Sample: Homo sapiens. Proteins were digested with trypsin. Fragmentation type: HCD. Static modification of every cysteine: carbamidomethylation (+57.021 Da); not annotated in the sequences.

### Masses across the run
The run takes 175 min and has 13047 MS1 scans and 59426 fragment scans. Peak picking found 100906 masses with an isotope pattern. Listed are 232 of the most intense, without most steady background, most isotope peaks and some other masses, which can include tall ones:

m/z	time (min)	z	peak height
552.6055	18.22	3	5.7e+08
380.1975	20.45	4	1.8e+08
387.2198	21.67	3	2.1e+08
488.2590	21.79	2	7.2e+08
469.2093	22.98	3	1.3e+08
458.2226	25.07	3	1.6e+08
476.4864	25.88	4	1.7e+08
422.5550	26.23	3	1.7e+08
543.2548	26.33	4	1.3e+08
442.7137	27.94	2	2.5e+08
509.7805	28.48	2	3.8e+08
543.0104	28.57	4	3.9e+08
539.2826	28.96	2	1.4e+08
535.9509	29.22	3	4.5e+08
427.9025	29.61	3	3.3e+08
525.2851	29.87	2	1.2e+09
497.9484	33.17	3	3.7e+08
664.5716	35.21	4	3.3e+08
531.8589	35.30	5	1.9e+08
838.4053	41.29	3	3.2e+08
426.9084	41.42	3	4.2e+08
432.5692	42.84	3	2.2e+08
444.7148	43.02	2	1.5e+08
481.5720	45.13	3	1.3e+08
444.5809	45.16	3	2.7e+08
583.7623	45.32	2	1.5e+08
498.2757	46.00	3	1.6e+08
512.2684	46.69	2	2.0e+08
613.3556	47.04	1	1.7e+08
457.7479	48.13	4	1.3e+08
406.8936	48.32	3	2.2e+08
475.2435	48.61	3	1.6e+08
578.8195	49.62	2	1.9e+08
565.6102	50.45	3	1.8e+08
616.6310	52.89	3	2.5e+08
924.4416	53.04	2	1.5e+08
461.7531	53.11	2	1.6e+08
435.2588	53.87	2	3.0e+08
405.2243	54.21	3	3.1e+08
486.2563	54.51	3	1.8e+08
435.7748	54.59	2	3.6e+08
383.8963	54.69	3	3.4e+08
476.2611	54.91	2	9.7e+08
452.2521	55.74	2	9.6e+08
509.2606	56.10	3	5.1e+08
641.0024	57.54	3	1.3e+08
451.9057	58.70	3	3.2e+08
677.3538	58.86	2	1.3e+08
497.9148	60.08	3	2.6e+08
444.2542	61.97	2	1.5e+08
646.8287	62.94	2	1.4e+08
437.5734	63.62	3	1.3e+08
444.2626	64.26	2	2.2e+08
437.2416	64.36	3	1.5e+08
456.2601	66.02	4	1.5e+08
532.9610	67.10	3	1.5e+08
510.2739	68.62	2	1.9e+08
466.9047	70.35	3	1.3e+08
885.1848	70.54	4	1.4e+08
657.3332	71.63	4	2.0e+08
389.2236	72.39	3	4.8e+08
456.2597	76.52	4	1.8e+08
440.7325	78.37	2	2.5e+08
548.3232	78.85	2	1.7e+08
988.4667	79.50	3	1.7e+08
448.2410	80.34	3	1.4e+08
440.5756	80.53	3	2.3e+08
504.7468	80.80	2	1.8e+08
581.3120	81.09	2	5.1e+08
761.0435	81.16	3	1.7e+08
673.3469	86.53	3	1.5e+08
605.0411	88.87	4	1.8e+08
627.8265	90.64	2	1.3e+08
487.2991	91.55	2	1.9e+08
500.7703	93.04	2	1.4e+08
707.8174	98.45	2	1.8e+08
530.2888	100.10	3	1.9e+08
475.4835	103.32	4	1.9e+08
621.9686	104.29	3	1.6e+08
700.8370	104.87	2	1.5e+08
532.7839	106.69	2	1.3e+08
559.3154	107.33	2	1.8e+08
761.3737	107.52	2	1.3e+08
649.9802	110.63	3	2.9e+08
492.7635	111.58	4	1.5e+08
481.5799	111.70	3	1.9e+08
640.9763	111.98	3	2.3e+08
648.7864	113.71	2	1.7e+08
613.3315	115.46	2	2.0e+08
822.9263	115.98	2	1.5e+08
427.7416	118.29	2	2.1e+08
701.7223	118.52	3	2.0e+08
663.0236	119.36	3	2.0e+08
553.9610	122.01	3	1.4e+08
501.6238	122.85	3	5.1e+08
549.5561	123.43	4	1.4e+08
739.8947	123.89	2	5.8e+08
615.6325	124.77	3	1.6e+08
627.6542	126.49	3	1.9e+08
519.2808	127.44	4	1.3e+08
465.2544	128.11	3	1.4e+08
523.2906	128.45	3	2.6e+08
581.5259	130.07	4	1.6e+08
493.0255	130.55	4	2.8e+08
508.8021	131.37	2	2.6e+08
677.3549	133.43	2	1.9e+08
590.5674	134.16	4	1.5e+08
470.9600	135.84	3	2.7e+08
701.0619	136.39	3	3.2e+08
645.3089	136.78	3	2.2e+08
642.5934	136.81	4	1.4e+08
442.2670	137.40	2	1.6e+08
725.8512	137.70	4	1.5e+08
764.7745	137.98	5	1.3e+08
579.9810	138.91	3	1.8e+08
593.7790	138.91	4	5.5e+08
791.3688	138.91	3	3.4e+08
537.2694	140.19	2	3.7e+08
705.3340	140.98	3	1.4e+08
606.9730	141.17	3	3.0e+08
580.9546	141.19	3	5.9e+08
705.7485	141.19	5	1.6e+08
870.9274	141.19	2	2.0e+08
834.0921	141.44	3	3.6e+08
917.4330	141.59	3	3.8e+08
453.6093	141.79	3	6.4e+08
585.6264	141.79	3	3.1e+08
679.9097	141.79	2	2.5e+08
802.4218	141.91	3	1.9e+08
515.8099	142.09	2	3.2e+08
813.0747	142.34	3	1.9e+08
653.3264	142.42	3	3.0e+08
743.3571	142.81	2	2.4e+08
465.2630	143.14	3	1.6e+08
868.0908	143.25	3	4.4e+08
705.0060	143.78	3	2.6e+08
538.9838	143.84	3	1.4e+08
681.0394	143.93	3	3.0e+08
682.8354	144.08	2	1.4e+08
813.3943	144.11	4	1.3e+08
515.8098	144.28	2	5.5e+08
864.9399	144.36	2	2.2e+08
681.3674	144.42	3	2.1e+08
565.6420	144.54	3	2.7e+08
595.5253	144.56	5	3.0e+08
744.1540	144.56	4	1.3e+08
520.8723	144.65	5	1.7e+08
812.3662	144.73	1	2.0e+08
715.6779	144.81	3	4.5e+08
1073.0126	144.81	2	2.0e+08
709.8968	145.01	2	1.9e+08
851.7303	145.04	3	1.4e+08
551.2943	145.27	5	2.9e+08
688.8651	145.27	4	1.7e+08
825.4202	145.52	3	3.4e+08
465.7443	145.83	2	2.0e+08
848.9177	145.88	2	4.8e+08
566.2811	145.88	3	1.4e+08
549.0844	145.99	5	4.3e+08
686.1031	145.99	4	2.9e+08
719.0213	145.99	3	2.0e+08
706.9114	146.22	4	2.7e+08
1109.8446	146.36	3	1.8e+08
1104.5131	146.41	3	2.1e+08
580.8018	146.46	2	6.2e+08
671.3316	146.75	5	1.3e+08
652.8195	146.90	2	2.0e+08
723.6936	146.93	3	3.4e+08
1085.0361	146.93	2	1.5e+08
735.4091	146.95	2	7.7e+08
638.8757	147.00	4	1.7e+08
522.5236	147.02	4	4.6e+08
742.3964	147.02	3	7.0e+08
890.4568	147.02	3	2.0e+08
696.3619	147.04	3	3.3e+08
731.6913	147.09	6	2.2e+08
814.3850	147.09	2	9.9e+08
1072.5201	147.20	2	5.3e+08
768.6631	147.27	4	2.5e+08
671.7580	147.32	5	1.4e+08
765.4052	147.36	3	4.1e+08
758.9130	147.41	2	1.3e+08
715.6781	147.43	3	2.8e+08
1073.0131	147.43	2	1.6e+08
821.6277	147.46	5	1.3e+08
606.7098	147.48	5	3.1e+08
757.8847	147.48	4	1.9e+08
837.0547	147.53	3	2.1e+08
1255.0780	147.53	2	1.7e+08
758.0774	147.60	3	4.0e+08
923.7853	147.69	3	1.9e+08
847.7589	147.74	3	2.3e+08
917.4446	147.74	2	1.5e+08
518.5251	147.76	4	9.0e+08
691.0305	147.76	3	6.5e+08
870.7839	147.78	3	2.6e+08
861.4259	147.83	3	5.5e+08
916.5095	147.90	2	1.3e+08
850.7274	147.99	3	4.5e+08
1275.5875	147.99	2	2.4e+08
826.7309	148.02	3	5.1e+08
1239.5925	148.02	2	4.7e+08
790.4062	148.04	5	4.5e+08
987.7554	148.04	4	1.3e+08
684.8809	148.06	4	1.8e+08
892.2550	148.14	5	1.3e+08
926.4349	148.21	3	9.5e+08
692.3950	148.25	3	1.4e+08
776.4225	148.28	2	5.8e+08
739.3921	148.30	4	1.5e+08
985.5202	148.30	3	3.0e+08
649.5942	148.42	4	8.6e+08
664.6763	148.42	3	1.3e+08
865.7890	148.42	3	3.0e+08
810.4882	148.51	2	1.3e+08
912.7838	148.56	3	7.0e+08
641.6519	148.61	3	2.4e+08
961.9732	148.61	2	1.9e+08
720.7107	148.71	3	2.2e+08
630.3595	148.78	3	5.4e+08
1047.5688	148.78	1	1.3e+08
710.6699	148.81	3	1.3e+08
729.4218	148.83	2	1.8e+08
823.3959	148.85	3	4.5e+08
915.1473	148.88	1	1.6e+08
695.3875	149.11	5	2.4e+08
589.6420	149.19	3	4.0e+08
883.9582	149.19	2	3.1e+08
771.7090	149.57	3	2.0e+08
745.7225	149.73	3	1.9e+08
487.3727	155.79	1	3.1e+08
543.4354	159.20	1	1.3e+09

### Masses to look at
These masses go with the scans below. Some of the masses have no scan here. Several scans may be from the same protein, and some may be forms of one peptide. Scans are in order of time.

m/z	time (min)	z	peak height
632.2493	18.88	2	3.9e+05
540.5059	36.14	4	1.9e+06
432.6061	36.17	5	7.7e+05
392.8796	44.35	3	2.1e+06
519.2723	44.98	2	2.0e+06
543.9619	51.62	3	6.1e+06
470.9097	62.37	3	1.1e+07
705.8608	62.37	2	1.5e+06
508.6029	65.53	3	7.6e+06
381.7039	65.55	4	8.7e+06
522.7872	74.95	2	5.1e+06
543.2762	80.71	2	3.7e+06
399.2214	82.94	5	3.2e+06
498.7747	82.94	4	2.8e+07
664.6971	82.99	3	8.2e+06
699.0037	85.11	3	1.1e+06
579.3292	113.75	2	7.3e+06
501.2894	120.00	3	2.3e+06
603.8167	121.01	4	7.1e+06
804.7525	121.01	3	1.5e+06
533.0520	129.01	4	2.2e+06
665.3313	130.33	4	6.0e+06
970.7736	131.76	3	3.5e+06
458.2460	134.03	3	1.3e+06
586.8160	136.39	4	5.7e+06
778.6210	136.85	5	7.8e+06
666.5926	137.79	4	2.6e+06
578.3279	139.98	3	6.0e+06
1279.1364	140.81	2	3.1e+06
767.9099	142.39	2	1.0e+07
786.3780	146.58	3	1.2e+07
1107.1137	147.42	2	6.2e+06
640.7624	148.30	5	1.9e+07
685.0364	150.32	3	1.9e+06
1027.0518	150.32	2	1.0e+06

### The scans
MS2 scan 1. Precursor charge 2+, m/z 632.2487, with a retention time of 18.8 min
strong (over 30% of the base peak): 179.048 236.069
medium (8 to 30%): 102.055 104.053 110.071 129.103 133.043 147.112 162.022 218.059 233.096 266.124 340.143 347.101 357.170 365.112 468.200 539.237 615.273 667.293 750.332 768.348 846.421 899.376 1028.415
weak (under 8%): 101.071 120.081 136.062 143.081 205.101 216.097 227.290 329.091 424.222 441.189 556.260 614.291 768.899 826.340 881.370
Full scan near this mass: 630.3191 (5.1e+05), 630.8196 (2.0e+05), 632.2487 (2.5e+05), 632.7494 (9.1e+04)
Potential peptides: {"AMHQAQTMEGC": "firm, 99%"}
Labelled peaks: 179.048 (y1); 236.069 (y2); 133.043 (C(cam) immonium); 347.101 (y3-H2O); 539.237 (b5); 768.348 (b7); 468.200 (b4); 750.332 (b7-H2O); 340.143 (b3); 899.376 (b8); 667.293 (b6); 1028.415 (b9); 110.071 (H immonium); 104.053 (M immonium); 365.112 (y3); 266.124 (internal HQ); 218.059 (y2-H2O); 233.096 (internal TM); 102.055 (E immonium); 881.370 (b8-H2O); 101.071 (Q immonium); 205.101 (internal TM-CO); 441.189 (b8-H2O(2+))

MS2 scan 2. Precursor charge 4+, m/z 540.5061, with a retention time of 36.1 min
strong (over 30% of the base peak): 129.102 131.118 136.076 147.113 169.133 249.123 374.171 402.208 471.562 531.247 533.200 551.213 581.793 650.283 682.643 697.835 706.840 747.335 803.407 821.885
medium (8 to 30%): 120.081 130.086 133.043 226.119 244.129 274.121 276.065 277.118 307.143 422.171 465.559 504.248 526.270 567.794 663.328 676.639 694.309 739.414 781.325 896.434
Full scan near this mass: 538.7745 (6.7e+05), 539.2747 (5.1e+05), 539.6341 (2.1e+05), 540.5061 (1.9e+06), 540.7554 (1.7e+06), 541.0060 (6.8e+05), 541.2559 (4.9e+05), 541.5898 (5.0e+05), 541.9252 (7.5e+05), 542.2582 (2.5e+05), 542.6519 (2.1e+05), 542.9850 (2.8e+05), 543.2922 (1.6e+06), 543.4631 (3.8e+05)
Potential peptides: {"LCDKPASPRHYSPVECDK": "firm, 99%"}
Labelled peaks: 747.335 (y6); 129.102 (y1-H2O); 136.076 (Y immonium); 374.171 (y6(2+)); 581.793 (b10(2+)); 821.885 (y14(2+)); 551.213 (y4); 706.840 (b12(2+)); 650.283 (y5); 147.113 (y1); 471.562 (b12(3+)); 697.835 (b12-H2O(2+)); 533.200 (y4-H2O); 682.643 (y17(3+)); 274.121 (b2); 422.171 (y3); 244.129 (y2-H2O); 276.065 (internal CD); 130.086 (y1-NH3); 663.328 (b11(2+)); 133.043 (C(cam) immonium)

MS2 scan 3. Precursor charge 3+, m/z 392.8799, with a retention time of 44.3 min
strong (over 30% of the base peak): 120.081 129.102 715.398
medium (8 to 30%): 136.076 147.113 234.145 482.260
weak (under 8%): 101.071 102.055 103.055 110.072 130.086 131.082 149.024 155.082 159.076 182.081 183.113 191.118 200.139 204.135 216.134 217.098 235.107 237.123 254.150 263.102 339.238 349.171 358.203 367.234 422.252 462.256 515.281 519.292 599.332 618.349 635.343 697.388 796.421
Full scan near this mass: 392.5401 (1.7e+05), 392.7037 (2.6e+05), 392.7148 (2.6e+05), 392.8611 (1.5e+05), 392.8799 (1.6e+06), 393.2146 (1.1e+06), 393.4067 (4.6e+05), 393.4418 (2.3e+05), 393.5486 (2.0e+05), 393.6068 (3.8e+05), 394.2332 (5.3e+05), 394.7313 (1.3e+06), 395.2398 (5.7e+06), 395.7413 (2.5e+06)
Potential peptides: {"FN(+0.98)AKPGVIDSK": "firm, 99%"}
Labelled peaks: 120.081 (F immonium); 129.102 (y1-H2O); 715.398 (y7); 234.145 (y2); 147.113 (y1); 482.260 (internal PGVID); 130.086 (y1-NH3); 235.107 (a2); 254.150 (internal PGV); 200.139 (internal AK); 358.203 (y7(2+)); 349.171 (y3); 515.281 (y10(2+)); 462.256 (y4); 263.102 (b2); 216.134 (y2-H2O); 618.349 (y6); 697.388 (y7-H2O); 367.234 (internal PGVI); 422.252 (y8(2+)); 155.082 (internal PG)

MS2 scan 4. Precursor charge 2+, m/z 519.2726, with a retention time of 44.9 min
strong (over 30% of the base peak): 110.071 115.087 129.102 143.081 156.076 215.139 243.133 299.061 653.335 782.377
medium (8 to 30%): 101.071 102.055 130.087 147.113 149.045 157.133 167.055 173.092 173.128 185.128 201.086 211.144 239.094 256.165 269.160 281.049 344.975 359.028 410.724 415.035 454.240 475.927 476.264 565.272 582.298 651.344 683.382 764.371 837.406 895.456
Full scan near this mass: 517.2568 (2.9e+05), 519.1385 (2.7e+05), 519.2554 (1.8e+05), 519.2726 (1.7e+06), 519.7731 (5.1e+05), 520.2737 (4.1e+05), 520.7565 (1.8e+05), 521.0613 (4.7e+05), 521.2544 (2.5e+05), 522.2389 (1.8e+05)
Potential peptides: {"AALEAQNALH": "firm, 99%"}
Labelled peaks: 653.335 (y6); 782.377 (y7); 156.076 (y1); 143.081 (b2); 115.087 (a2); 110.071 (H immonium); 243.133 (internal LE); 215.139 (internal LE-CO); 256.165 (b3); 269.160 (y2); 173.092 (internal EA-CO); 565.272 (y5-NH3); 895.456 (y8); 764.371 (y7-H2O); 454.240 (y4); 157.133 (internal AL-CO); 102.055 (E immonium); 201.086 (internal EA); 582.298 (y5); 185.128 (internal AL); 101.071 (Q immonium)

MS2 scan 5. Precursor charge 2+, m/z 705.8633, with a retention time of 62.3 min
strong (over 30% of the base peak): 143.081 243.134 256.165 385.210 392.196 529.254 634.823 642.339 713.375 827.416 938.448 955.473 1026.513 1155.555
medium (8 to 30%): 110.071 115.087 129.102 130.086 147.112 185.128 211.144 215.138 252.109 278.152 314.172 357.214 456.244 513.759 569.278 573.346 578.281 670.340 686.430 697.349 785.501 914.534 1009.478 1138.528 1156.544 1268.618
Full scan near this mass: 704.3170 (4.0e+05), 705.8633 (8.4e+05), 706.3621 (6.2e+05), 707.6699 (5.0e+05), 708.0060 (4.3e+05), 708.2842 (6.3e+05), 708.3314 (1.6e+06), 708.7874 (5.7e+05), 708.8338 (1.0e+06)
Compared with scan 4, the neutral mass is about 373.18 Da heavier. Recurring here: scan 4's b2 and b3. Shifted by that mass: that scan's y1 to 529.254 (y4 here), y2 to 642.339 (y5 here), y4 to 827.416 (y7 here), y5 to 955.473 (y8 here), y6 to 1026.513 (y9 here).
Potential peptides: {"AALEAQNALHNMK": "firm, 99%"}
Labelled peaks: 1026.513 (y9); 529.254 (y4); 256.165 (b3); 827.416 (y7); 1155.555 (y10); 392.196 (y3); 642.339 (y5); 243.134 (internal LE); 955.473 (y8); 634.823 (y11(2+)); 938.448 (y8-NH3); 143.081 (b2); 385.210 (b4); 713.375 (y6); 129.102 (y1-H2O); 314.172 (internal ALE); 147.112 (y1); 513.759 (y9(2+)); 115.087 (a2); 215.138 (internal LE-CO); 578.281 (y10(2+)); 1009.478 (y9-NH3); 357.214 (a4); 110.071 (H immonium); 185.128 (internal AL); 278.152 (y2); 697.349 (precursor-NH3(2+)); 1138.528 (y10-NH3); 130.086 (y1-NH3); 569.278 (y10-H2O(2+)); 456.244 (b5); 670.340 (y12(2+)); 252.109 (internal HN)

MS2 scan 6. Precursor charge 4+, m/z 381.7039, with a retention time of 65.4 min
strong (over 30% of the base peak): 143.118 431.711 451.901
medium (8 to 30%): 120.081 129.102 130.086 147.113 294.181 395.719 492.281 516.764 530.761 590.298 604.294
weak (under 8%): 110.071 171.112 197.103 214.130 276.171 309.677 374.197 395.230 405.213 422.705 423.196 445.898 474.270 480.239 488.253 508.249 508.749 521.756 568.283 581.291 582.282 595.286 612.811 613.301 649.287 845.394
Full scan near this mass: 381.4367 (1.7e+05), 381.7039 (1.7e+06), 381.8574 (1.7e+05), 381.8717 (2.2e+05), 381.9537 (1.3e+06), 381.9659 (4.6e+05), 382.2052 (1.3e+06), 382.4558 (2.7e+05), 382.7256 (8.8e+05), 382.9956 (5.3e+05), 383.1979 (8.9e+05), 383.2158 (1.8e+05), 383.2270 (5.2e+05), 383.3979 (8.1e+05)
Potential peptides: {"GIGRFTREDPTFK": "good, 90%"}
Labelled peaks: 143.118 (a2); 451.901 (y11(3+)); 120.081 (F immonium); 129.102 (y1-H2O); 147.113 (y1); 130.086 (y1-NH3); 516.764 (b9(2+)); 492.281 (y4); 294.181 (y2); 171.112 (b2); 474.270 (y4-H2O); 395.230 (y3); 508.249 (b9-NH3(2+)); 214.130 (internal GR); 276.171 (y2-H2O)

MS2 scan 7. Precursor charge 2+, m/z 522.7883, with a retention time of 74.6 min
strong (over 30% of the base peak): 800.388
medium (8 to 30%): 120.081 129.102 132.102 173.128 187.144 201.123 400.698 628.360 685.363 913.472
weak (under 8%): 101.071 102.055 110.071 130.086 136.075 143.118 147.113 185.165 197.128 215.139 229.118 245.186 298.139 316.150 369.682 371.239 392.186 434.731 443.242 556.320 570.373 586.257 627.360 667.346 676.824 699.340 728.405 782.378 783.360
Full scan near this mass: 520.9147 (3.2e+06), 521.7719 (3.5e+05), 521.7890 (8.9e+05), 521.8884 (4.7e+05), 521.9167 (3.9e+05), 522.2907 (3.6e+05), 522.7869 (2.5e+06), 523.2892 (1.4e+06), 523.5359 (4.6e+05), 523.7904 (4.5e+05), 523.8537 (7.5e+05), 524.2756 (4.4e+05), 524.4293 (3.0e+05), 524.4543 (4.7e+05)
Potential peptides: {"TLRGQEDLI": "firm, 99%"}
Labelled peaks: 800.388 (b7); 913.472 (b8); 132.102 (y1); 400.698 (b7(2+)); 187.144 (a2); 201.123 (internal DL-CO); 685.363 (b6); 556.320 (b5); 245.186 (y2); 101.071 (Q immonium); 229.118 (internal DL); 102.055 (E immonium); 215.139 (b2); 371.239 (b3); 783.360 (b7-NH3); 392.186 (b7-NH3(2+)); 197.128 (b2-H2O); 667.346 (b6-H2O); 782.378 (b7-H2O)

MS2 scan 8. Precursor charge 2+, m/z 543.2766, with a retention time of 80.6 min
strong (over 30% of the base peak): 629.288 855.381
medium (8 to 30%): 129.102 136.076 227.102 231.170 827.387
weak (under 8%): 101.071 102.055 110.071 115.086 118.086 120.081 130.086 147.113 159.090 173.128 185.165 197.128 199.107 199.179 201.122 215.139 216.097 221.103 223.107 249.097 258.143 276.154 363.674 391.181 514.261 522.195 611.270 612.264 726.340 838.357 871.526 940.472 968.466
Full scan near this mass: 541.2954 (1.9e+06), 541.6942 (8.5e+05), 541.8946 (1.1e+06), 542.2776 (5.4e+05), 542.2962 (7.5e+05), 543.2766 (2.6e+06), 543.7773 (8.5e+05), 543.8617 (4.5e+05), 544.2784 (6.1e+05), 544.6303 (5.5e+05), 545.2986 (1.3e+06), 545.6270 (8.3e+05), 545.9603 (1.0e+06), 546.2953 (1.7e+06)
Potential peptides: {"RDIEDPEIV": "firm, 99%"}
Labelled peaks: 855.381 (b7); 629.288 (b5); 827.387 (a7); 231.170 (y2); 227.102 (internal PE); 118.086 (y1); 726.340 (b6); 968.466 (b8); 102.055 (E immonium); 514.261 (b4); 363.674 (b6(2+)); 940.472 (a8); 199.107 (internal PE-CO); 612.264 (b5-NH3); 838.357 (b7-NH3)

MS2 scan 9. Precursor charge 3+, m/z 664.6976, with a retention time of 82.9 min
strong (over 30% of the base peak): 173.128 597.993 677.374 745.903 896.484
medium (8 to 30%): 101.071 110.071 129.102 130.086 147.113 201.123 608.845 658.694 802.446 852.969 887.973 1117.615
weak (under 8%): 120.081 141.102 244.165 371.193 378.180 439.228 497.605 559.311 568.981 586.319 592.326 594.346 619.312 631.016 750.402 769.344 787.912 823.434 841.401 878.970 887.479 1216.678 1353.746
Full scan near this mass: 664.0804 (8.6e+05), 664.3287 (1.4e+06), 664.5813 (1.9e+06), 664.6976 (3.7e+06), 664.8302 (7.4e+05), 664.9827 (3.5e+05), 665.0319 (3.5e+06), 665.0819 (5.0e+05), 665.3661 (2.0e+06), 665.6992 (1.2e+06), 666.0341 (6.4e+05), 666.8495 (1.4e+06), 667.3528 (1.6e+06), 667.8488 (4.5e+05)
Potential peptides: {"TVSTLHHVLQRTIQCAK": "firm, 99%"}
Labelled peaks: 173.128 (a2); 896.484 (y15(2+)); 597.993 (y15(3+)); 745.903 (y12(2+)); 677.374 (y11(2+)); 201.123 (b2); 129.102 (y1-H2O); 110.071 (H immonium); 887.973 (b15(2+)); 852.969 (y14(2+)); 147.113 (y1); 802.446 (y13(2+)); 658.694 (precursor-H2O(3+)); 101.071 (Q immonium); 1117.615 (y9); 130.086 (y1-NH3); 608.845 (y10(2+)); 631.016 (y16(3+)); 887.479 (y15-H2O(2+)); 371.193 (b4-H2O); 1353.746 (y11); 378.180 (y3); 568.981 (y14(3+)); 1216.678 (y10); 559.311 (y9(2+)); 878.970 (b15-H2O(2+)); 439.228 (internal STLH)

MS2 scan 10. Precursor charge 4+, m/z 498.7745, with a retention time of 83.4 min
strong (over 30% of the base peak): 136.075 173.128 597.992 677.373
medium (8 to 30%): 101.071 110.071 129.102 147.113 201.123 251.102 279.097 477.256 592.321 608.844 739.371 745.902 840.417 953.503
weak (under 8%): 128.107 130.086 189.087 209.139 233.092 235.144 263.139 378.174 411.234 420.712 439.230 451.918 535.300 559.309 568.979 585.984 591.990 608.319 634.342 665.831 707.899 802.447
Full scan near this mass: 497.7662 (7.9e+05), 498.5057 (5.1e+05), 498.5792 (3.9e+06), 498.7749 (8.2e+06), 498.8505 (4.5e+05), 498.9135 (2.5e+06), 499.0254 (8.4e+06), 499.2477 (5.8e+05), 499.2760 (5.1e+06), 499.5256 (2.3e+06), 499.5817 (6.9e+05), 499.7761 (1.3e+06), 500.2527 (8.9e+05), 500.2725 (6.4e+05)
The same neutral mass as scan 9, at another charge and at about the same time. Shared peaks include that scan's y1, y9(2+), y10(2+), y11(2+), y12(2+), y13(2+), y14(3+) and y15(3+).
Potential peptides: {"TVSTLHHVLQRTIQCAK": "firm, 99%"}
Labelled peaks: 173.128 (a2); 597.992 (y15(3+)); 677.373 (y11(2+)); 110.071 (H immonium); 745.902 (y12(2+)); 608.844 (y10(2+)); 129.102 (y1-H2O); 201.123 (b2); 101.071 (Q immonium); 147.113 (y1); 592.321 (b15(3+)); 559.309 (y9(2+)); 535.300 (y13(3+)); 130.086 (y1-NH3); 451.918 (y11(3+)); 568.979 (y14(3+)); 439.230 (internal STLH); 802.447 (y13(2+)); 189.087 (internal ST)

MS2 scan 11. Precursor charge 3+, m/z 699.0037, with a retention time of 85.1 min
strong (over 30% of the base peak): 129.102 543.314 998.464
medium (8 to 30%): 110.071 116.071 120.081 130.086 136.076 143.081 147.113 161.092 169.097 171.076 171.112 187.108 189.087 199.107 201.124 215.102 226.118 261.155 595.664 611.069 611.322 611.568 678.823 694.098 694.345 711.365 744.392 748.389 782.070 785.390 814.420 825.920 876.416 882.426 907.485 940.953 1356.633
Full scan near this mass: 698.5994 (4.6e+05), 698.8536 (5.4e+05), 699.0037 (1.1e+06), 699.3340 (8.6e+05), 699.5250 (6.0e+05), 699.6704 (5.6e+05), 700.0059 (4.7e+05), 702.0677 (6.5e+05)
Potential peptides: {"VDDDYTRPPEPVYSTVNK": "good, 90%"}
Labelled peaks: 129.102 (y1-H2O); 998.464 (y17(2+)); 694.345 (y6-NH3); 147.113 (y1); 940.953 (y16(2+)); 744.392 (y13(2+)); 215.102 (b2); 130.086 (y1-NH3); 187.108 (a2); 825.920 (y14(2+)); 136.076 (Y immonium); 261.155 (y2); 711.365 (y6); 907.485 (y8)

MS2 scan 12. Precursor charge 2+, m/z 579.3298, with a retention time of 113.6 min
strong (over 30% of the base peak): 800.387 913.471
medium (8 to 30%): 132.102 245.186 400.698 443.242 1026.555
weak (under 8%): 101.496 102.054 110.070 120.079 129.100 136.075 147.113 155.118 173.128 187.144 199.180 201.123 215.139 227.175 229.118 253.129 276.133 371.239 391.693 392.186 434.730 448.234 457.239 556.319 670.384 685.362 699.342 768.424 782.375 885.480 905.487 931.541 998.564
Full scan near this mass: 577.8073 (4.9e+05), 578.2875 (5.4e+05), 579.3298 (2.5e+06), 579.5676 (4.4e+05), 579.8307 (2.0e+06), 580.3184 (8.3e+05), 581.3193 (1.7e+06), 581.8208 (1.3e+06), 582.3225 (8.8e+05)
Against scan 7, the neutral mass is about 113.08 Da heavier. Recurring here: that scan's b3, b5, b6, b7, b7(2+), b8, y1 and y2.
Potential peptides: {"TLRGQEDLIL": "firm, 99%"}
Labelled peaks: 913.471 (b8); 800.387 (b7); 400.698 (b7(2+)); 245.186 (y2); 1026.555 (b9); 132.102 (y1); 457.239 (b8(2+)); 448.234 (b8-H2O(2+)); 998.564 (a9); 685.362 (b6); 187.144 (a2); 201.123 (internal DL-CO); 885.480 (a8); 556.319 (b5); 215.139 (b2); 229.118 (internal DL); 371.239 (b3); 782.375 (b7-H2O); 102.054 (E immonium); 391.693 (b7-H2O(2+)); 392.186 (b7-NH3(2+)); 227.175 (y2-H2O)

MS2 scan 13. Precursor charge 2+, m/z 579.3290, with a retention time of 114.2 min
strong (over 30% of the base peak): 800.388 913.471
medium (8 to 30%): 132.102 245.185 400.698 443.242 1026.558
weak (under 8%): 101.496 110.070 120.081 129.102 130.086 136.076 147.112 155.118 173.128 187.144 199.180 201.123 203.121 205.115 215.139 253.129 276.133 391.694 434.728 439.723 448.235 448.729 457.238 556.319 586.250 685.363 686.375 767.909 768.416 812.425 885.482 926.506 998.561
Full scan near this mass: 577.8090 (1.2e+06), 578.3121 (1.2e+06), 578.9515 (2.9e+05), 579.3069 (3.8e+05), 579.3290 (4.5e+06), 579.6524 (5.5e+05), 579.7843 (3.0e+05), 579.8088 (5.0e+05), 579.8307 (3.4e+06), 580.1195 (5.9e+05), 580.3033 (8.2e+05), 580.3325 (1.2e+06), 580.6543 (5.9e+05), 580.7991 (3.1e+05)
The same precursor as scan 12. The peaks in common include scan 12's b6, b7, b7(2+), b8, b8(2+), b9, y1 and y2.
Potential peptides: {"TLRGQEDLIL": "firm, 99%"}
Labelled peaks: 913.471 (b8); 800.388 (b7); 400.698 (b7(2+)); 245.185 (y2); 1026.558 (b9); 132.102 (y1); 457.238 (b8(2+)); 448.235 (b8-H2O(2+)); 998.561 (a9); 187.144 (a2); 685.363 (b6); 885.482 (a8); 215.139 (b2); 448.729 (b8-NH3(2+)); 556.319 (b5); 391.694 (b7-H2O(2+))

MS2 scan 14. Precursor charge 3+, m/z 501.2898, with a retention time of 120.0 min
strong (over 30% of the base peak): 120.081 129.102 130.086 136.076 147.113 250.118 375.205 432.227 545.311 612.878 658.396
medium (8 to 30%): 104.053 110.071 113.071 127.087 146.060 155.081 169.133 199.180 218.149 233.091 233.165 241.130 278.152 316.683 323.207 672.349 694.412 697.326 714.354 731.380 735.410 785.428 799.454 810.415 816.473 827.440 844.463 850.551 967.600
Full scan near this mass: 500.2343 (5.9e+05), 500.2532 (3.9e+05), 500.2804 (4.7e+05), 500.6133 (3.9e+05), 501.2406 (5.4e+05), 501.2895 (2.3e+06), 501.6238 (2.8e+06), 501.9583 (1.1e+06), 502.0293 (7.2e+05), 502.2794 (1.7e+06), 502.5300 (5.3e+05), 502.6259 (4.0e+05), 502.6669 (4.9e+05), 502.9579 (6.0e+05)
Potential peptides: {"NYTRPVIILGPMK": "firm, 99%"}
Labelled peaks: 432.227 (y4); 545.311 (y5); 612.878 (y11(2+)); 250.118 (a2); 129.102 (y1-H2O); 136.076 (Y immonium); 147.113 (y1); 658.396 (y6); 375.205 (y3); 130.086 (y1-NH3); 844.463 (b7); 694.412 (y12(2+)); 731.380 (b6); 104.053 (M immonium); 155.081 (internal GP); 714.354 (b6-NH3); 827.440 (b7-NH3); 816.473 (a7); 967.600 (y9); 278.152 (y2); 127.087 (internal GP-CO)

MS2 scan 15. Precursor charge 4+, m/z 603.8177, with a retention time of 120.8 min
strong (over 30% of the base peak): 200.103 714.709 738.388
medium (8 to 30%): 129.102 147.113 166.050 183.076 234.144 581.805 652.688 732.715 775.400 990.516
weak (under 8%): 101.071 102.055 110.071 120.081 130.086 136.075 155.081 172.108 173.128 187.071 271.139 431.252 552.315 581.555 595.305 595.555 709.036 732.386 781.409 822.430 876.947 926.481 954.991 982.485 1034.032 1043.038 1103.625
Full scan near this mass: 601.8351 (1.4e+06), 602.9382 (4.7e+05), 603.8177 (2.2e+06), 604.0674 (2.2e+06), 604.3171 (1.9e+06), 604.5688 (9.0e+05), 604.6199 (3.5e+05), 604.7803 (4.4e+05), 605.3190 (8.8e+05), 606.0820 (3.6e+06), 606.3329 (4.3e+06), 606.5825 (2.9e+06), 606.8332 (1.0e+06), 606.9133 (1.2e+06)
Potential peptides: {"AQAGEGVRPSPMQLELRMVQSK": "good, 90%"}
Labelled peaks: 738.388 (y20(3+)); 200.103 (b2); 714.709 (y19(3+)); 183.076 (b2-NH3); 652.688 (y17(3+)); 129.102 (y1-H2O); 234.144 (y2); 147.113 (y1); 431.252 (y7(2+)); 271.139 (b3); 101.071 (Q immonium); 130.086 (y1-NH3); 1103.625 (y9); 822.430 (y14(2+)); 172.108 (a2); 102.055 (E immonium); 187.071 (internal GE); 552.315 (y9(2+))

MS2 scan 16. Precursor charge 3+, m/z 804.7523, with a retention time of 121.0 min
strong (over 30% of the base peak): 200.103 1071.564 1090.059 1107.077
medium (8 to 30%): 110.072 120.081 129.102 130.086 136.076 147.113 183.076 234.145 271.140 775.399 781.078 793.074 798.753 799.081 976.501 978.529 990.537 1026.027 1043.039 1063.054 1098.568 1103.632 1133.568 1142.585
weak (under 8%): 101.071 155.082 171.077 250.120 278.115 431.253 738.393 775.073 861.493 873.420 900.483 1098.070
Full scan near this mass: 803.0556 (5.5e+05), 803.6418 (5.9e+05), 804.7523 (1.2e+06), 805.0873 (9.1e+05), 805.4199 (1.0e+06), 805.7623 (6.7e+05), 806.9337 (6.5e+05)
Same neutral mass as scan 15, at another charge and at about the same time. Shared peaks include that scan's b2, b3, y1, y2, y7(2+), y9 and y20(3+).
Potential peptides: {"AQAGEGVRPSPMQLELRMVQSK": "firm, 99%"}
Labelled peaks: 1107.077 (y20(2+)); 200.103 (b2); 1071.564 (y19(2+)); 1090.059 (b20(2+)); 183.076 (b2-NH3); 129.102 (y1-H2O); 978.529 (y17(2+)); 234.145 (y2); 799.081 (precursor-NH3(3+)); 1043.039 (y18(2+)); 147.113 (y1); 781.078 (y21(3+)); 1133.568 (b21(2+)); 1098.568 (y20-NH3(2+)); 798.753 (precursor-H2O(3+)); 990.537 (y8); 1026.027 (b19(2+)); 271.140 (b3); 130.086 (y1-NH3); 1103.632 (y9); 1063.054 (y19-NH3(2+)); 976.501 (b18(2+)); 431.253 (y7(2+)); 738.393 (y20(3+)); 101.071 (Q immonium); 861.493 (y7); 900.483 (y15(2+)); 1098.070 (y20-H2O(2+))

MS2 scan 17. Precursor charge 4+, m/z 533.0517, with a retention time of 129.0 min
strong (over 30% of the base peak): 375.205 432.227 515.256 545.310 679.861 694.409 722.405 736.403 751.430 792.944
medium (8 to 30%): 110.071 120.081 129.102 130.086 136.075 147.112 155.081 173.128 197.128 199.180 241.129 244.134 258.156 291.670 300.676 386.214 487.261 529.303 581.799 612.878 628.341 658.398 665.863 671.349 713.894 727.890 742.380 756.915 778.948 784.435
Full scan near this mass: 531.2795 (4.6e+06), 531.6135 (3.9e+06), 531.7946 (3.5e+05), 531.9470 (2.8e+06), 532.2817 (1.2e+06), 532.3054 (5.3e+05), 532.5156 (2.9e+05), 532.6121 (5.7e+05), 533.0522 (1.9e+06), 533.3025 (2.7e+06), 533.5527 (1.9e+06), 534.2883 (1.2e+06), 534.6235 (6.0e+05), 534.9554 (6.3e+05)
Against scan 14, this peptide measures about 627.33 Da heavier. Recurring here: that scan's y1, y3, y4, y5, y6, y11(2+) and y12(2+).
Potential peptides: {"TRQEINYTRPVIILGPMK": "firm, 99%"}
Labelled peaks: 515.256 (b4); 432.227 (y4); 736.403 (b12(2+)); 545.310 (y5); 751.430 (y13(2+)); 679.861 (b11(2+)); 694.409 (y12(2+)); 375.205 (y3); 792.944 (b13(2+)); 129.102 (y1-H2O); 136.075 (Y immonium); 147.112 (y1); 612.878 (y11(2+)); 727.890 (b12-NH3(2+)); 658.398 (y6); 628.341 (b5); 487.261 (a4); 671.349 (b11-NH3(2+)); 130.086 (y1-NH3); 742.380 (b6); 155.081 (internal GP); 258.156 (b2); 197.128 (internal PV); 386.214 (b3); 241.129 (b2-NH3); 581.799 (b9(2+)); 784.435 (b13-NH3(2+))

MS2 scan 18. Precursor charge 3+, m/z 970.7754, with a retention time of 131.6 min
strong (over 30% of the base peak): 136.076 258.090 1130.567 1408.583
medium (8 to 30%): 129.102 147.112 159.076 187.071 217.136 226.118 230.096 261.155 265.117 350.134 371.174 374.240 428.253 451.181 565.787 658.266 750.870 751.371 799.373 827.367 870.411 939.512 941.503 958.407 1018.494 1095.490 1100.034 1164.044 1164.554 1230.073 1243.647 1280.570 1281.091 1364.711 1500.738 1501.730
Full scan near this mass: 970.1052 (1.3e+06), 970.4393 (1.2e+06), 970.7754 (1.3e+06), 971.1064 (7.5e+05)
Potential peptides: {"GEYTMEYSRYQPCLPSTQEDVINK via the M+2 peak": "good, 85%", "GEYTMEYSRYQ(+0.98)PCLPSTQEDVINK via the M+1 peak": "speculative, 5%"}
Labelled peaks, assuming the first: 1130.567 (y10); 136.076 (Y immonium); 1408.583 (b11); 258.090 (internal PC); 565.787 (y10(2+)); 261.155 (y2); 371.174 (internal PCL); 1501.730 (y13+i); 1500.738 (y13); 1164.554 (y19(2+)+i); 187.071 (b2); 129.102 (y1-H2O); 751.371 (y13(2+)+i); 750.870 (y13(2+)); 451.181 (b4); 226.118 (internal QP); 350.134 (b3); 1243.647 (y11); 374.240 (y3); 658.266 (internal PSTQED); 1164.044 (y19(2+)); 265.117 (internal YT); 159.076 (a2); 230.096 (internal PC-CO); 147.112 (y1)

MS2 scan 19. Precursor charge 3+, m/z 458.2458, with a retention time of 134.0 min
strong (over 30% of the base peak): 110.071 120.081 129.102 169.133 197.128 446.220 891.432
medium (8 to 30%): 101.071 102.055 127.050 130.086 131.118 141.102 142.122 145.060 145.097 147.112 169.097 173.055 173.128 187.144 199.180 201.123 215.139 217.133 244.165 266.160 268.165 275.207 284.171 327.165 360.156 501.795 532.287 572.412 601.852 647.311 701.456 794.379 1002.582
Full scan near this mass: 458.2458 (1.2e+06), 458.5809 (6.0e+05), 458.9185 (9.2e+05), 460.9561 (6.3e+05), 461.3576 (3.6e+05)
Potential peptides: {"ITAPVPFDFTHK": "firm, 99%"}
Labelled peaks: 891.432 (y7); 197.128 (b2-H2O); 129.102 (y1-H2O); 120.081 (F immonium); 446.220 (y7(2+)); 110.071 (H immonium); 169.097 (internal AP); 187.144 (a2); 147.112 (y1); 268.165 (b3-H2O); 647.311 (y5); 215.139 (b2); 794.379 (y6); 284.171 (y2); 141.102 (internal AP-CO); 130.086 (y1-NH3); 532.287 (y4); 360.156 (internal PFD); 266.160 (y2-H2O)

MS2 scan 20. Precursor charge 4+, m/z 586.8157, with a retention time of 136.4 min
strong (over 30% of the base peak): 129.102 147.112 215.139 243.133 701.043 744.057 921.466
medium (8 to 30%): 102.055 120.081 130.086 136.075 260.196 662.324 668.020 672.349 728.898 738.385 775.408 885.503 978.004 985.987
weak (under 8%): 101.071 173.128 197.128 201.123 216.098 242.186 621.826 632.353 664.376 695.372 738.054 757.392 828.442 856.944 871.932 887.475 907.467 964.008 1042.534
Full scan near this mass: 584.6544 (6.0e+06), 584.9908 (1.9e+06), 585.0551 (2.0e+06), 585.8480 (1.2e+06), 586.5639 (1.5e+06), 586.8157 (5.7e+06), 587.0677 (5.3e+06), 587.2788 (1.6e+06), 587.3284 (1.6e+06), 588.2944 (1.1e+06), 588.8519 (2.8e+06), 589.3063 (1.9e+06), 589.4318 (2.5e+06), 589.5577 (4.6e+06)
Potential peptides: {"LEVGRFGQLTYVRSYQGELK via the M+1 peak": "good, 90%"}
Labelled peaks: 701.043 (y18(3+)); 215.139 (a2); 744.057 (y19(3+)); 243.133 (b2); 129.102 (y1-H2O); 147.112 (y1); 260.196 (y2); 668.020 (y17(3+)); 130.086 (y1-NH3); 102.055 (E immonium); 136.075 (Y immonium); 728.898 (y12(2+)); 120.081 (F immonium); 672.349 (y11(2+)); 978.004 (b17(2+)); 621.826 (y10(2+)); 964.008 (y16-H2O(2+)); 887.475 (b8); 1042.534 (b18(2+)); 101.071 (Q immonium); 242.186 (y2-H2O)

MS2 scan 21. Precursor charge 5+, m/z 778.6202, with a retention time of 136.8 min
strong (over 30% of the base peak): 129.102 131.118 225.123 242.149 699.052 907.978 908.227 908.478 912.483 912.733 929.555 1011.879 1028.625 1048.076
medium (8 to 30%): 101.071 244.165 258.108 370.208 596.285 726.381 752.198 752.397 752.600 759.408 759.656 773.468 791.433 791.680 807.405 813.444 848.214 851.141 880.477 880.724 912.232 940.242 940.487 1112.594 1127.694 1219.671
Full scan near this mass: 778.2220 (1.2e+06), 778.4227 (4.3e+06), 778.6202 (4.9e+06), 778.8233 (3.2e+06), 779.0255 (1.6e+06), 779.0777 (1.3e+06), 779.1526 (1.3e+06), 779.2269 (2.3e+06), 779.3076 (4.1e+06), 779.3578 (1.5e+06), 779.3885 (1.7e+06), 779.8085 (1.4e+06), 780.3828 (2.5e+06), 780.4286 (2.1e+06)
Potential peptides: {"LQQENLKPQEQLTLEPYERDHAVVVGVYRPLPK via the M+2 peak": "fair, 70%", "LQQENLKPQ(+0.98)EQLTLEPYERDHAVVVGVYRPLPK via the M+1 peak": "speculative, 5%", "LQQEN(+0.98)LKPQEQLTLEPYERDHAVVVGVYRPLPK via the M+1 peak": "speculative, 5%", "LQQENLKPQEQ(+0.98)LTLEPYERDHAVVVGVYRPLPK via the M+1 peak": "speculative, 5%"}
Labelled peaks, assuming the first: 242.149 (b2); 929.555 (y8); 1048.076 (y18(2+)); 1028.625 (y9); 225.123 (b2-NH3); 129.102 (y1-H2O); 699.052 (y18(3+)); 1011.879 (y26(3+)); 244.165 (y2); 1127.694 (y10); 813.444 (y21(3+)); 101.071 (Q immonium); 773.468 (y6); 1219.671 (y21(2+)); 258.108 (internal QE); 726.381 (b6); 1112.594 (y19(2+)); 370.208 (b3); 851.141 (y22(3+))

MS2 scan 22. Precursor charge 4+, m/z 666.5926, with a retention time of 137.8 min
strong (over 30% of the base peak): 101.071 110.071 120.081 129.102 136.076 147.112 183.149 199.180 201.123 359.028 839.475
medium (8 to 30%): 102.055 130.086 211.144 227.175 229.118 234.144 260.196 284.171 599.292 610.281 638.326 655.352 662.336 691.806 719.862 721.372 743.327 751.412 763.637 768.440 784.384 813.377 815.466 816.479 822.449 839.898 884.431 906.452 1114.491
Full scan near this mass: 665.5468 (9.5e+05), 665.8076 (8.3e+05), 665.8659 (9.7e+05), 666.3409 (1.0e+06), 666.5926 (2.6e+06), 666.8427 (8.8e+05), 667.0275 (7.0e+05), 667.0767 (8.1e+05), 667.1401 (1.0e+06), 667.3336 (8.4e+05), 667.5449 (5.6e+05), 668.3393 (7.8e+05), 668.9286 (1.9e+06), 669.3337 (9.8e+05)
Potential peptides: {"QQRLELAQQEYQQLHAVWEHK via the M+1 peak": "firm, 98%"}
Labelled peaks: 136.076 (Y immonium); 110.071 (H immonium); 129.102 (y1-H2O); 147.112 (y1); 101.071 (a1); 839.475 (b7); 638.326 (y10(2+)); 102.055 (E immonium); 655.352 (b5); 719.862 (y11(2+)); 284.171 (y2); 130.086 (y1-NH3); 751.412 (b6-NH3); 839.898 (y13-NH3(2+)); 906.452 (y7); 768.440 (b6); 784.384 (y12(2+)); 822.449 (b7-NH3); 599.292 (y4)

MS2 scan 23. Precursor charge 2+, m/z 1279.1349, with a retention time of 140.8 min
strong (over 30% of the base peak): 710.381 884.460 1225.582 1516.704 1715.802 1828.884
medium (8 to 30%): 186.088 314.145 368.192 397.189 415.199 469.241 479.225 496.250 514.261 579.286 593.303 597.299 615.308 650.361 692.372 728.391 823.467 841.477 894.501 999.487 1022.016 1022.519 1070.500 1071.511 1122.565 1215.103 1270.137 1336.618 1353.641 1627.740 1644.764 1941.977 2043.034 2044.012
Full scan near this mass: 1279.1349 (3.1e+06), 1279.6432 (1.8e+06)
Potential peptides: {"GAGQTVTIIAQYQPEDYARFEAK via the M+1 peak": "firm, 99%"}
Labelled peaks: 1225.582 (y10); 1715.802 (y14); 884.460 (y7); 1828.884 (y15); 1516.704 (y12); 710.381 (b8-H2O); 496.250 (b6-H2O); 1644.764 (y13); 1353.641 (y11); 597.299 (b7-H2O); 728.391 (b8); 1270.137 (precursor-NH3(2+)); 823.467 (b9-H2O); 1022.519 (y17(2+)+i); 1336.618 (y11-NH3); 186.088 (b3); 514.261 (b6); 314.145 (b4); 841.477 (b9); 615.308 (b7); 1627.740 (y13-NH3); 1941.977 (y16); 999.487 (y8); 650.361 (y5); 1022.016 (y17(2+)); 894.501 (b10-H2O)

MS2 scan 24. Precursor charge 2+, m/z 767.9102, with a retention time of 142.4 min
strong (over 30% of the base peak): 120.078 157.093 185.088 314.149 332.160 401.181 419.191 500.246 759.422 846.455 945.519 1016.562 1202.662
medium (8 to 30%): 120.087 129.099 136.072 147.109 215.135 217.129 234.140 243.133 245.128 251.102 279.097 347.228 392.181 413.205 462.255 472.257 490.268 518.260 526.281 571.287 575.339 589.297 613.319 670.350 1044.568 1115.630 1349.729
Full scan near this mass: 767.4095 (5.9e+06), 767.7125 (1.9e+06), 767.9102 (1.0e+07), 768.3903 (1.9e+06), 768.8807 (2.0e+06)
Potential peptides: {"SPFSVAVSPSLDLSK via the M+1 peak": "good, 90%"}
Labelled peaks: 1016.562 (y10); 846.455 (y8); 759.422 (y7); 945.519 (y9); 401.181 (b4-H2O); 500.246 (b5-H2O); 332.160 (b3); 314.149 (b3-H2O); 1202.662 (y12); 419.191 (b4); 1115.630 (y11); 413.205 (internal PSLD); 589.297 (b6); 462.255 (y4); 571.287 (b6-H2O); 245.128 (internal PF); 347.228 (y3); 490.268 (a5); 518.260 (b5); 1349.729 (y13); 613.319 (internal PSLDLS); 670.350 (b7-H2O); 575.339 (y5)

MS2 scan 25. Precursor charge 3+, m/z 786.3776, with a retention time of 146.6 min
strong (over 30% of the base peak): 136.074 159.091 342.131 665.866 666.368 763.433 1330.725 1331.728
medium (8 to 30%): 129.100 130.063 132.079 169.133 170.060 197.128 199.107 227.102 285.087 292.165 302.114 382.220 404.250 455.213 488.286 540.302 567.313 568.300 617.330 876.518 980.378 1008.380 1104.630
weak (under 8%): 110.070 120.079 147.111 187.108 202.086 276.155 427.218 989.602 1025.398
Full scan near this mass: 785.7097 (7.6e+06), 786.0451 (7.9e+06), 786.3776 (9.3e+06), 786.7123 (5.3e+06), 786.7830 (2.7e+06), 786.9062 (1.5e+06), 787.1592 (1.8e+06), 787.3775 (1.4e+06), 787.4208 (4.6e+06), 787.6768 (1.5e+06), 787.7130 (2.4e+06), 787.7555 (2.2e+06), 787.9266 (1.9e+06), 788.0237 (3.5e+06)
Potential peptides: {"WDGEGSMYVPEDLLPVYKEK via the M+2 peak": "firm, 99%"}
Labelled peaks: 763.433 (y6); 1331.728 (y11+i); 1330.725 (y11); 159.091 (W immonium); 342.131 (internal PED); 136.074 (Y immonium); 666.368 (y11(2+)+i); 665.866 (y11(2+)); 455.213 (internal PEDL); 567.313 (y4); 382.220 (y6(2+)); 568.300 (internal PEDLL); 876.518 (y7); 227.102 (internal PE); 302.114 (b2); 1104.630 (y9); 292.165 (internal YK); 488.286 (internal PVYK); 197.128 (internal VP); 199.107 (internal PE-CO); 404.250 (y3); 617.330 (internal PVYKE); 169.133 (internal VP-CO); 1025.398 (b9); 989.602 (y8); 147.111 (y1); 276.155 (y2)

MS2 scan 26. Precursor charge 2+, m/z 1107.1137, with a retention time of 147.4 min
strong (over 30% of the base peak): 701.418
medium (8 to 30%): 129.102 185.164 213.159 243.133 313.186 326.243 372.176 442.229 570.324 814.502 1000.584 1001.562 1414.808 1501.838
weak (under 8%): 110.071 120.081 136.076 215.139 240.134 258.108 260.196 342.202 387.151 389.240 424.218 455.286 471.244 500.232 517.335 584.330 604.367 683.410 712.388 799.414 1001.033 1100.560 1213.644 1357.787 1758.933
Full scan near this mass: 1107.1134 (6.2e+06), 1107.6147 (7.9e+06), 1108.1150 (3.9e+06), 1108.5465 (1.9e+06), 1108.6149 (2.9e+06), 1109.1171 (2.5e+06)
Potential peptides: {"LVIEEQSGPFIWIPSKEKL": "firm, 99%"}
Labelled peaks: 701.418 (y6); 213.159 (b2); 570.324 (internal PSKEK); 442.229 (internal PSKE); 814.502 (y7); 185.164 (a2); 1000.584 (y8); 243.133 (internal IE); 313.186 (internal PSK); 1501.838 (y13); 1414.808 (y12); 372.176 (internal IEE); 326.243 (b3); 683.410 (y6-H2O); 1357.787 (y11); 455.286 (b4); 260.196 (y2); 1100.560 (b10); 584.330 (b5); 517.335 (y4); 799.414 (b7); 471.244 (internal VIEE); 1213.644 (b11); 712.388 (b6); 604.367 (y5); 500.232 (internal IEEQ); 389.240 (y3); 342.202 (internal VIE); 215.139 (internal IE-CO); 120.081 (F immonium); 1001.033 (y17(2+)); 1758.933 (y15); 258.108 (internal EQ); 387.151 (internal EEQ)

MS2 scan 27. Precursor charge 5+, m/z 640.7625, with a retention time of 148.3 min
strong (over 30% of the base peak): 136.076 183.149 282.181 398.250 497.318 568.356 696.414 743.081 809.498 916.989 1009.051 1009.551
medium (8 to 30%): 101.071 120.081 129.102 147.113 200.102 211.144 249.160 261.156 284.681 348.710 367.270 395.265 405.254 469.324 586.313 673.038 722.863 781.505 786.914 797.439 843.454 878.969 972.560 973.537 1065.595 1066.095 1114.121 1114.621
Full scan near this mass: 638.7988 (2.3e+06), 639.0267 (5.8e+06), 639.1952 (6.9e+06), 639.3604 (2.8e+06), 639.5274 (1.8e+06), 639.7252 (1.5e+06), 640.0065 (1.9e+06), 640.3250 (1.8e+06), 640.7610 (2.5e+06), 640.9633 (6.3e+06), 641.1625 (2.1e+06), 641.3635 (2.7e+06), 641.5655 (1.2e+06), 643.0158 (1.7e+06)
Potential peptides: {"RLQVAQLYPIAIFIKPRSLEPLMEMNK via the M+1 peak": "firm, 99%"}
Labelled peaks: 136.076 (Y immonium); 696.414 (b6); 183.149 (internal PI-CO); 809.498 (b7); 743.081 (y19(3+)); 497.318 (b4); 1009.551 (y17(2+)+i); 568.356 (b5); 282.181 (internal PIA); 1009.051 (y17(2+)); 916.989 (y15(2+)); 398.250 (b3); 129.102 (y1-H2O); 211.144 (internal PI); 120.081 (F immonium); 1114.621 (y19(2+)+i); 284.681 (b5(2+)); 973.537 (y16(2+)); 101.071 (Q immonium); 781.505 (a7); 1066.095 (y18(2+)+i); 1114.121 (y19(2+)); 249.160 (b4(2+)); 469.324 (a4); 673.038 (y17(3+)); 797.439 (y20(3+)); 261.156 (y2); 348.710 (b6(2+)); 722.863 (y12(2+)); 786.914 (y13(2+)); 395.265 (internal PIAI); 405.254 (b7(2+)); 843.454 (y14(2+)); 1065.595 (y18(2+)); 972.560 (b8); 200.102 (internal AQ); 147.113 (y1)

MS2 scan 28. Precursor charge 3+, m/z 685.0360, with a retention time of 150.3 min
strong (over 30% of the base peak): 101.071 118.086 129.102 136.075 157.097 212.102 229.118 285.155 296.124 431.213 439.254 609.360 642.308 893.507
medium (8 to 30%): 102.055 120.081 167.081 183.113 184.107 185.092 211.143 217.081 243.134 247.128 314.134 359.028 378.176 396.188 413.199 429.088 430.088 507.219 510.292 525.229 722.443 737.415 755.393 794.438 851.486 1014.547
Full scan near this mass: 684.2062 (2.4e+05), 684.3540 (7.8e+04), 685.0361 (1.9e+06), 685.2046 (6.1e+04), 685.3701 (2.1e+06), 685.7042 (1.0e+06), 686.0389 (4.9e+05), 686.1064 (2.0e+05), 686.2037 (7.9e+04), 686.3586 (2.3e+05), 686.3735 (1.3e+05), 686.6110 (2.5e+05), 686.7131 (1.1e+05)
Potential peptides: {"GVQPLLDAVLEYLPNPSEV": "good, 90%"}
Labelled peaks: 212.102 (internal PN); 431.213 (y4); 129.102 (a2); 136.075 (Y immonium); 101.071 (Q immonium); 642.308 (y6); 229.118 (y2-H2O); 157.097 (b2); 285.155 (b3); 439.254 (internal PLLD); 118.086 (y1); 296.124 (internal PSE-H2O); 609.360 (internal PLLDAV); 893.507 (b9); 314.134 (internal PSE); 167.081 (internal PS-H2O); 794.438 (b8); 102.055 (E immonium); 243.134 (internal LE); 510.292 (internal PLLDA); 525.229 (internal PNPSE); 755.393 (y7); 413.199 (y4-H2O); 396.188 (internal PNPS); 185.092 (internal PS); 184.107 (internal PN-CO); 211.143 (internal PL); 217.081 (internal SE); 247.128 (y2)

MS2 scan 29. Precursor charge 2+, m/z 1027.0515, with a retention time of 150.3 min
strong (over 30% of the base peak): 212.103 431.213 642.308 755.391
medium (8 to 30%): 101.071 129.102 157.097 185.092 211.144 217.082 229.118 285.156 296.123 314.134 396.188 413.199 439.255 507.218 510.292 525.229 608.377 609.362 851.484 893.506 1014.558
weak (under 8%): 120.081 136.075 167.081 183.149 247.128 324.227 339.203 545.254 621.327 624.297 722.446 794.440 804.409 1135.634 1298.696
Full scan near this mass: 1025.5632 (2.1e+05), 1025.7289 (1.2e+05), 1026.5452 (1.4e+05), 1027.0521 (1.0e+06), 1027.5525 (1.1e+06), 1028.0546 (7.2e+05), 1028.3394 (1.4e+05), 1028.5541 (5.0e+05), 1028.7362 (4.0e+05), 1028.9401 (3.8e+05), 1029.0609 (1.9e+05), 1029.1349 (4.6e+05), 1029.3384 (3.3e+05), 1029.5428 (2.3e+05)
Same neutral mass as scan 28, in a different charge state and at about the same time. Shared peaks include scan 28's b2, b3, b8, b9, y2, y4, y6 and y7.
Potential peptides: {"GVQPLLDAVLEYLPNPSEV": "good, 90%"}
Labelled peaks: 431.213 (y4); 642.308 (y6); 212.103 (internal PN); 755.391 (y7); 439.255 (internal PLLD); 296.123 (internal PSE-H2O); 229.118 (y2-H2O); 314.134 (internal PSE); 609.362 (internal PLLDAV); 525.229 (internal PNPSE); 893.506 (b9); 157.097 (b2); 101.071 (Q immonium); 129.102 (a2); 510.292 (internal PLLDA); 285.156 (b3); 396.188 (internal PNPS); 413.199 (y4-H2O); 217.082 (internal SE); 608.377 (b6); 211.144 (internal PL); 185.092 (internal PS); 794.440 (b8); 167.081 (internal PS-H2O); 136.075 (Y immonium); 624.297 (y6-H2O); 1298.696 (b12); 1135.634 (b11); 324.227 (internal PLL); 183.149 (internal PL-CO); 545.254 (y5); 247.128 (y2); 339.203 (internal QPL)

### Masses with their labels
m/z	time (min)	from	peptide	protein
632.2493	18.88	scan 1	AMHQAQTMEGC	CELF1
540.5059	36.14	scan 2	LCDKPASPRHYSPVECDK	DLG2
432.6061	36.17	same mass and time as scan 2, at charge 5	LCDKPASPRHYSPVECDK	DLG2
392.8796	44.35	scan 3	FN(+0.98)AKPGVIDSK	DLG2
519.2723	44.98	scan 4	AALEAQNALH	CELF1 (or a close relative)
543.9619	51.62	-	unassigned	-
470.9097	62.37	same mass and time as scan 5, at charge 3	AALEAQNALHNMK	CELF1
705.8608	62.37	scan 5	AALEAQNALHNMK	CELF1
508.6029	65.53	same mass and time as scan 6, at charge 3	GIGRFTREDPTFK	GFM1
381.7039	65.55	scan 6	GIGRFTREDPTFK	GFM1
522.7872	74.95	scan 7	TLRGQEDLI	a variant or close relative of DLG2
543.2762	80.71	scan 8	RDIEDPEIV	PDXK
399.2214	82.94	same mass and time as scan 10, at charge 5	TVSTLHHVLQRTIQCAK	PDXK
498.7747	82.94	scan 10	TVSTLHHVLQRTIQCAK	PDXK
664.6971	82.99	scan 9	TVSTLHHVLQRTIQCAK	PDXK
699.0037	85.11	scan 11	VDDDYTRPPEPVYSTVNK	DLG2
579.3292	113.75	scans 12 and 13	TLRGQEDLIL	a variant or close relative of DLG2
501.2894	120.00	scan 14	NYTRPVIILGPMK	DLG2 (or a close relative)
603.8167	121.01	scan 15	AQAGEGVRPSPMQLELRMVQSK	PDXK
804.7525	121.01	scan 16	AQAGEGVRPSPMQLELRMVQSK	PDXK
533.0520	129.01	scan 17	TRQEINYTRPVIILGPMK	DLG2
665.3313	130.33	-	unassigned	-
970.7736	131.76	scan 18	GEYTMEYSRYQPCLPSTQEDVINK via the M+2 peak	GFM1
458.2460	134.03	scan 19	ITAPVPFDFTHK	GFM1
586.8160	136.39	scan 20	LEVGRFGQLTYVRSYQGELK via the M+1 peak	GFM1
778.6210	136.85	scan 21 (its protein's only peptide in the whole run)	LQQENLKPQEQLTLEPYERDHAVVVGVYRPLPK via the M+2 peak (uncertain)	FBLL1 (rests on one peptide)
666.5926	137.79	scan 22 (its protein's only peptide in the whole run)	QQRLELAQQEYQQLHAVWEHK via the M+1 peak	WWC1 (rests on one peptide)
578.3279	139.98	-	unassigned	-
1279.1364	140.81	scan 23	GAGQTVTIIAQYQPEDYARFEAK via the M+1 peak	DLG2
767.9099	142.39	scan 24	SPFSVAVSPSLDLSK via the M+1 peak	-
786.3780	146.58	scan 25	WDGEGSMYVPEDLLPVYKEK via the M+2 peak	PDXK
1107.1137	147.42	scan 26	LVIEEQSGPFIWIPSKEKL	DLG2
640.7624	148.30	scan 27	RLQVAQLYPIAIFIKPRSLEPLMEMNK via the M+1 peak	DLG2
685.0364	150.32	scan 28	GVQPLLDAVLEYLPNPSEV	GFM1
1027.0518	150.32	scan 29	GVQPLLDAVLEYLPNPSEV	GFM1

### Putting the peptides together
- Scans 1, 4 and 5: 3 peptides of CUGBP Elav-like family member 1 (CELF1, Q92879). These scans cover residues 71-83 and 167-177 of its 486 residues. 1 of the peptides could also come from a close relative.
- Scans 2, 3, 7, 11, 12, 13, 14, 17, 23, 26 and 27: 10 peptides of Disks large homolog 2 (DLG2, Q15700) or of its close relatives.
- Scans 6, 18, 19, 20, 28 and 29: 5 peptides of Elongation factor G, mitochondrial (GFM1, Q96RP9). These scans cover residues 305-323, 360-379, 469-481, 529-540 and 711-734 of its 751 residues.
- Scans 8, 9, 10, 15, 16 and 25: 4 peptides of Pyridoxal kinase (PDXK, O00764). These scans cover residues 120-139 and 259-306 of its 312 residues.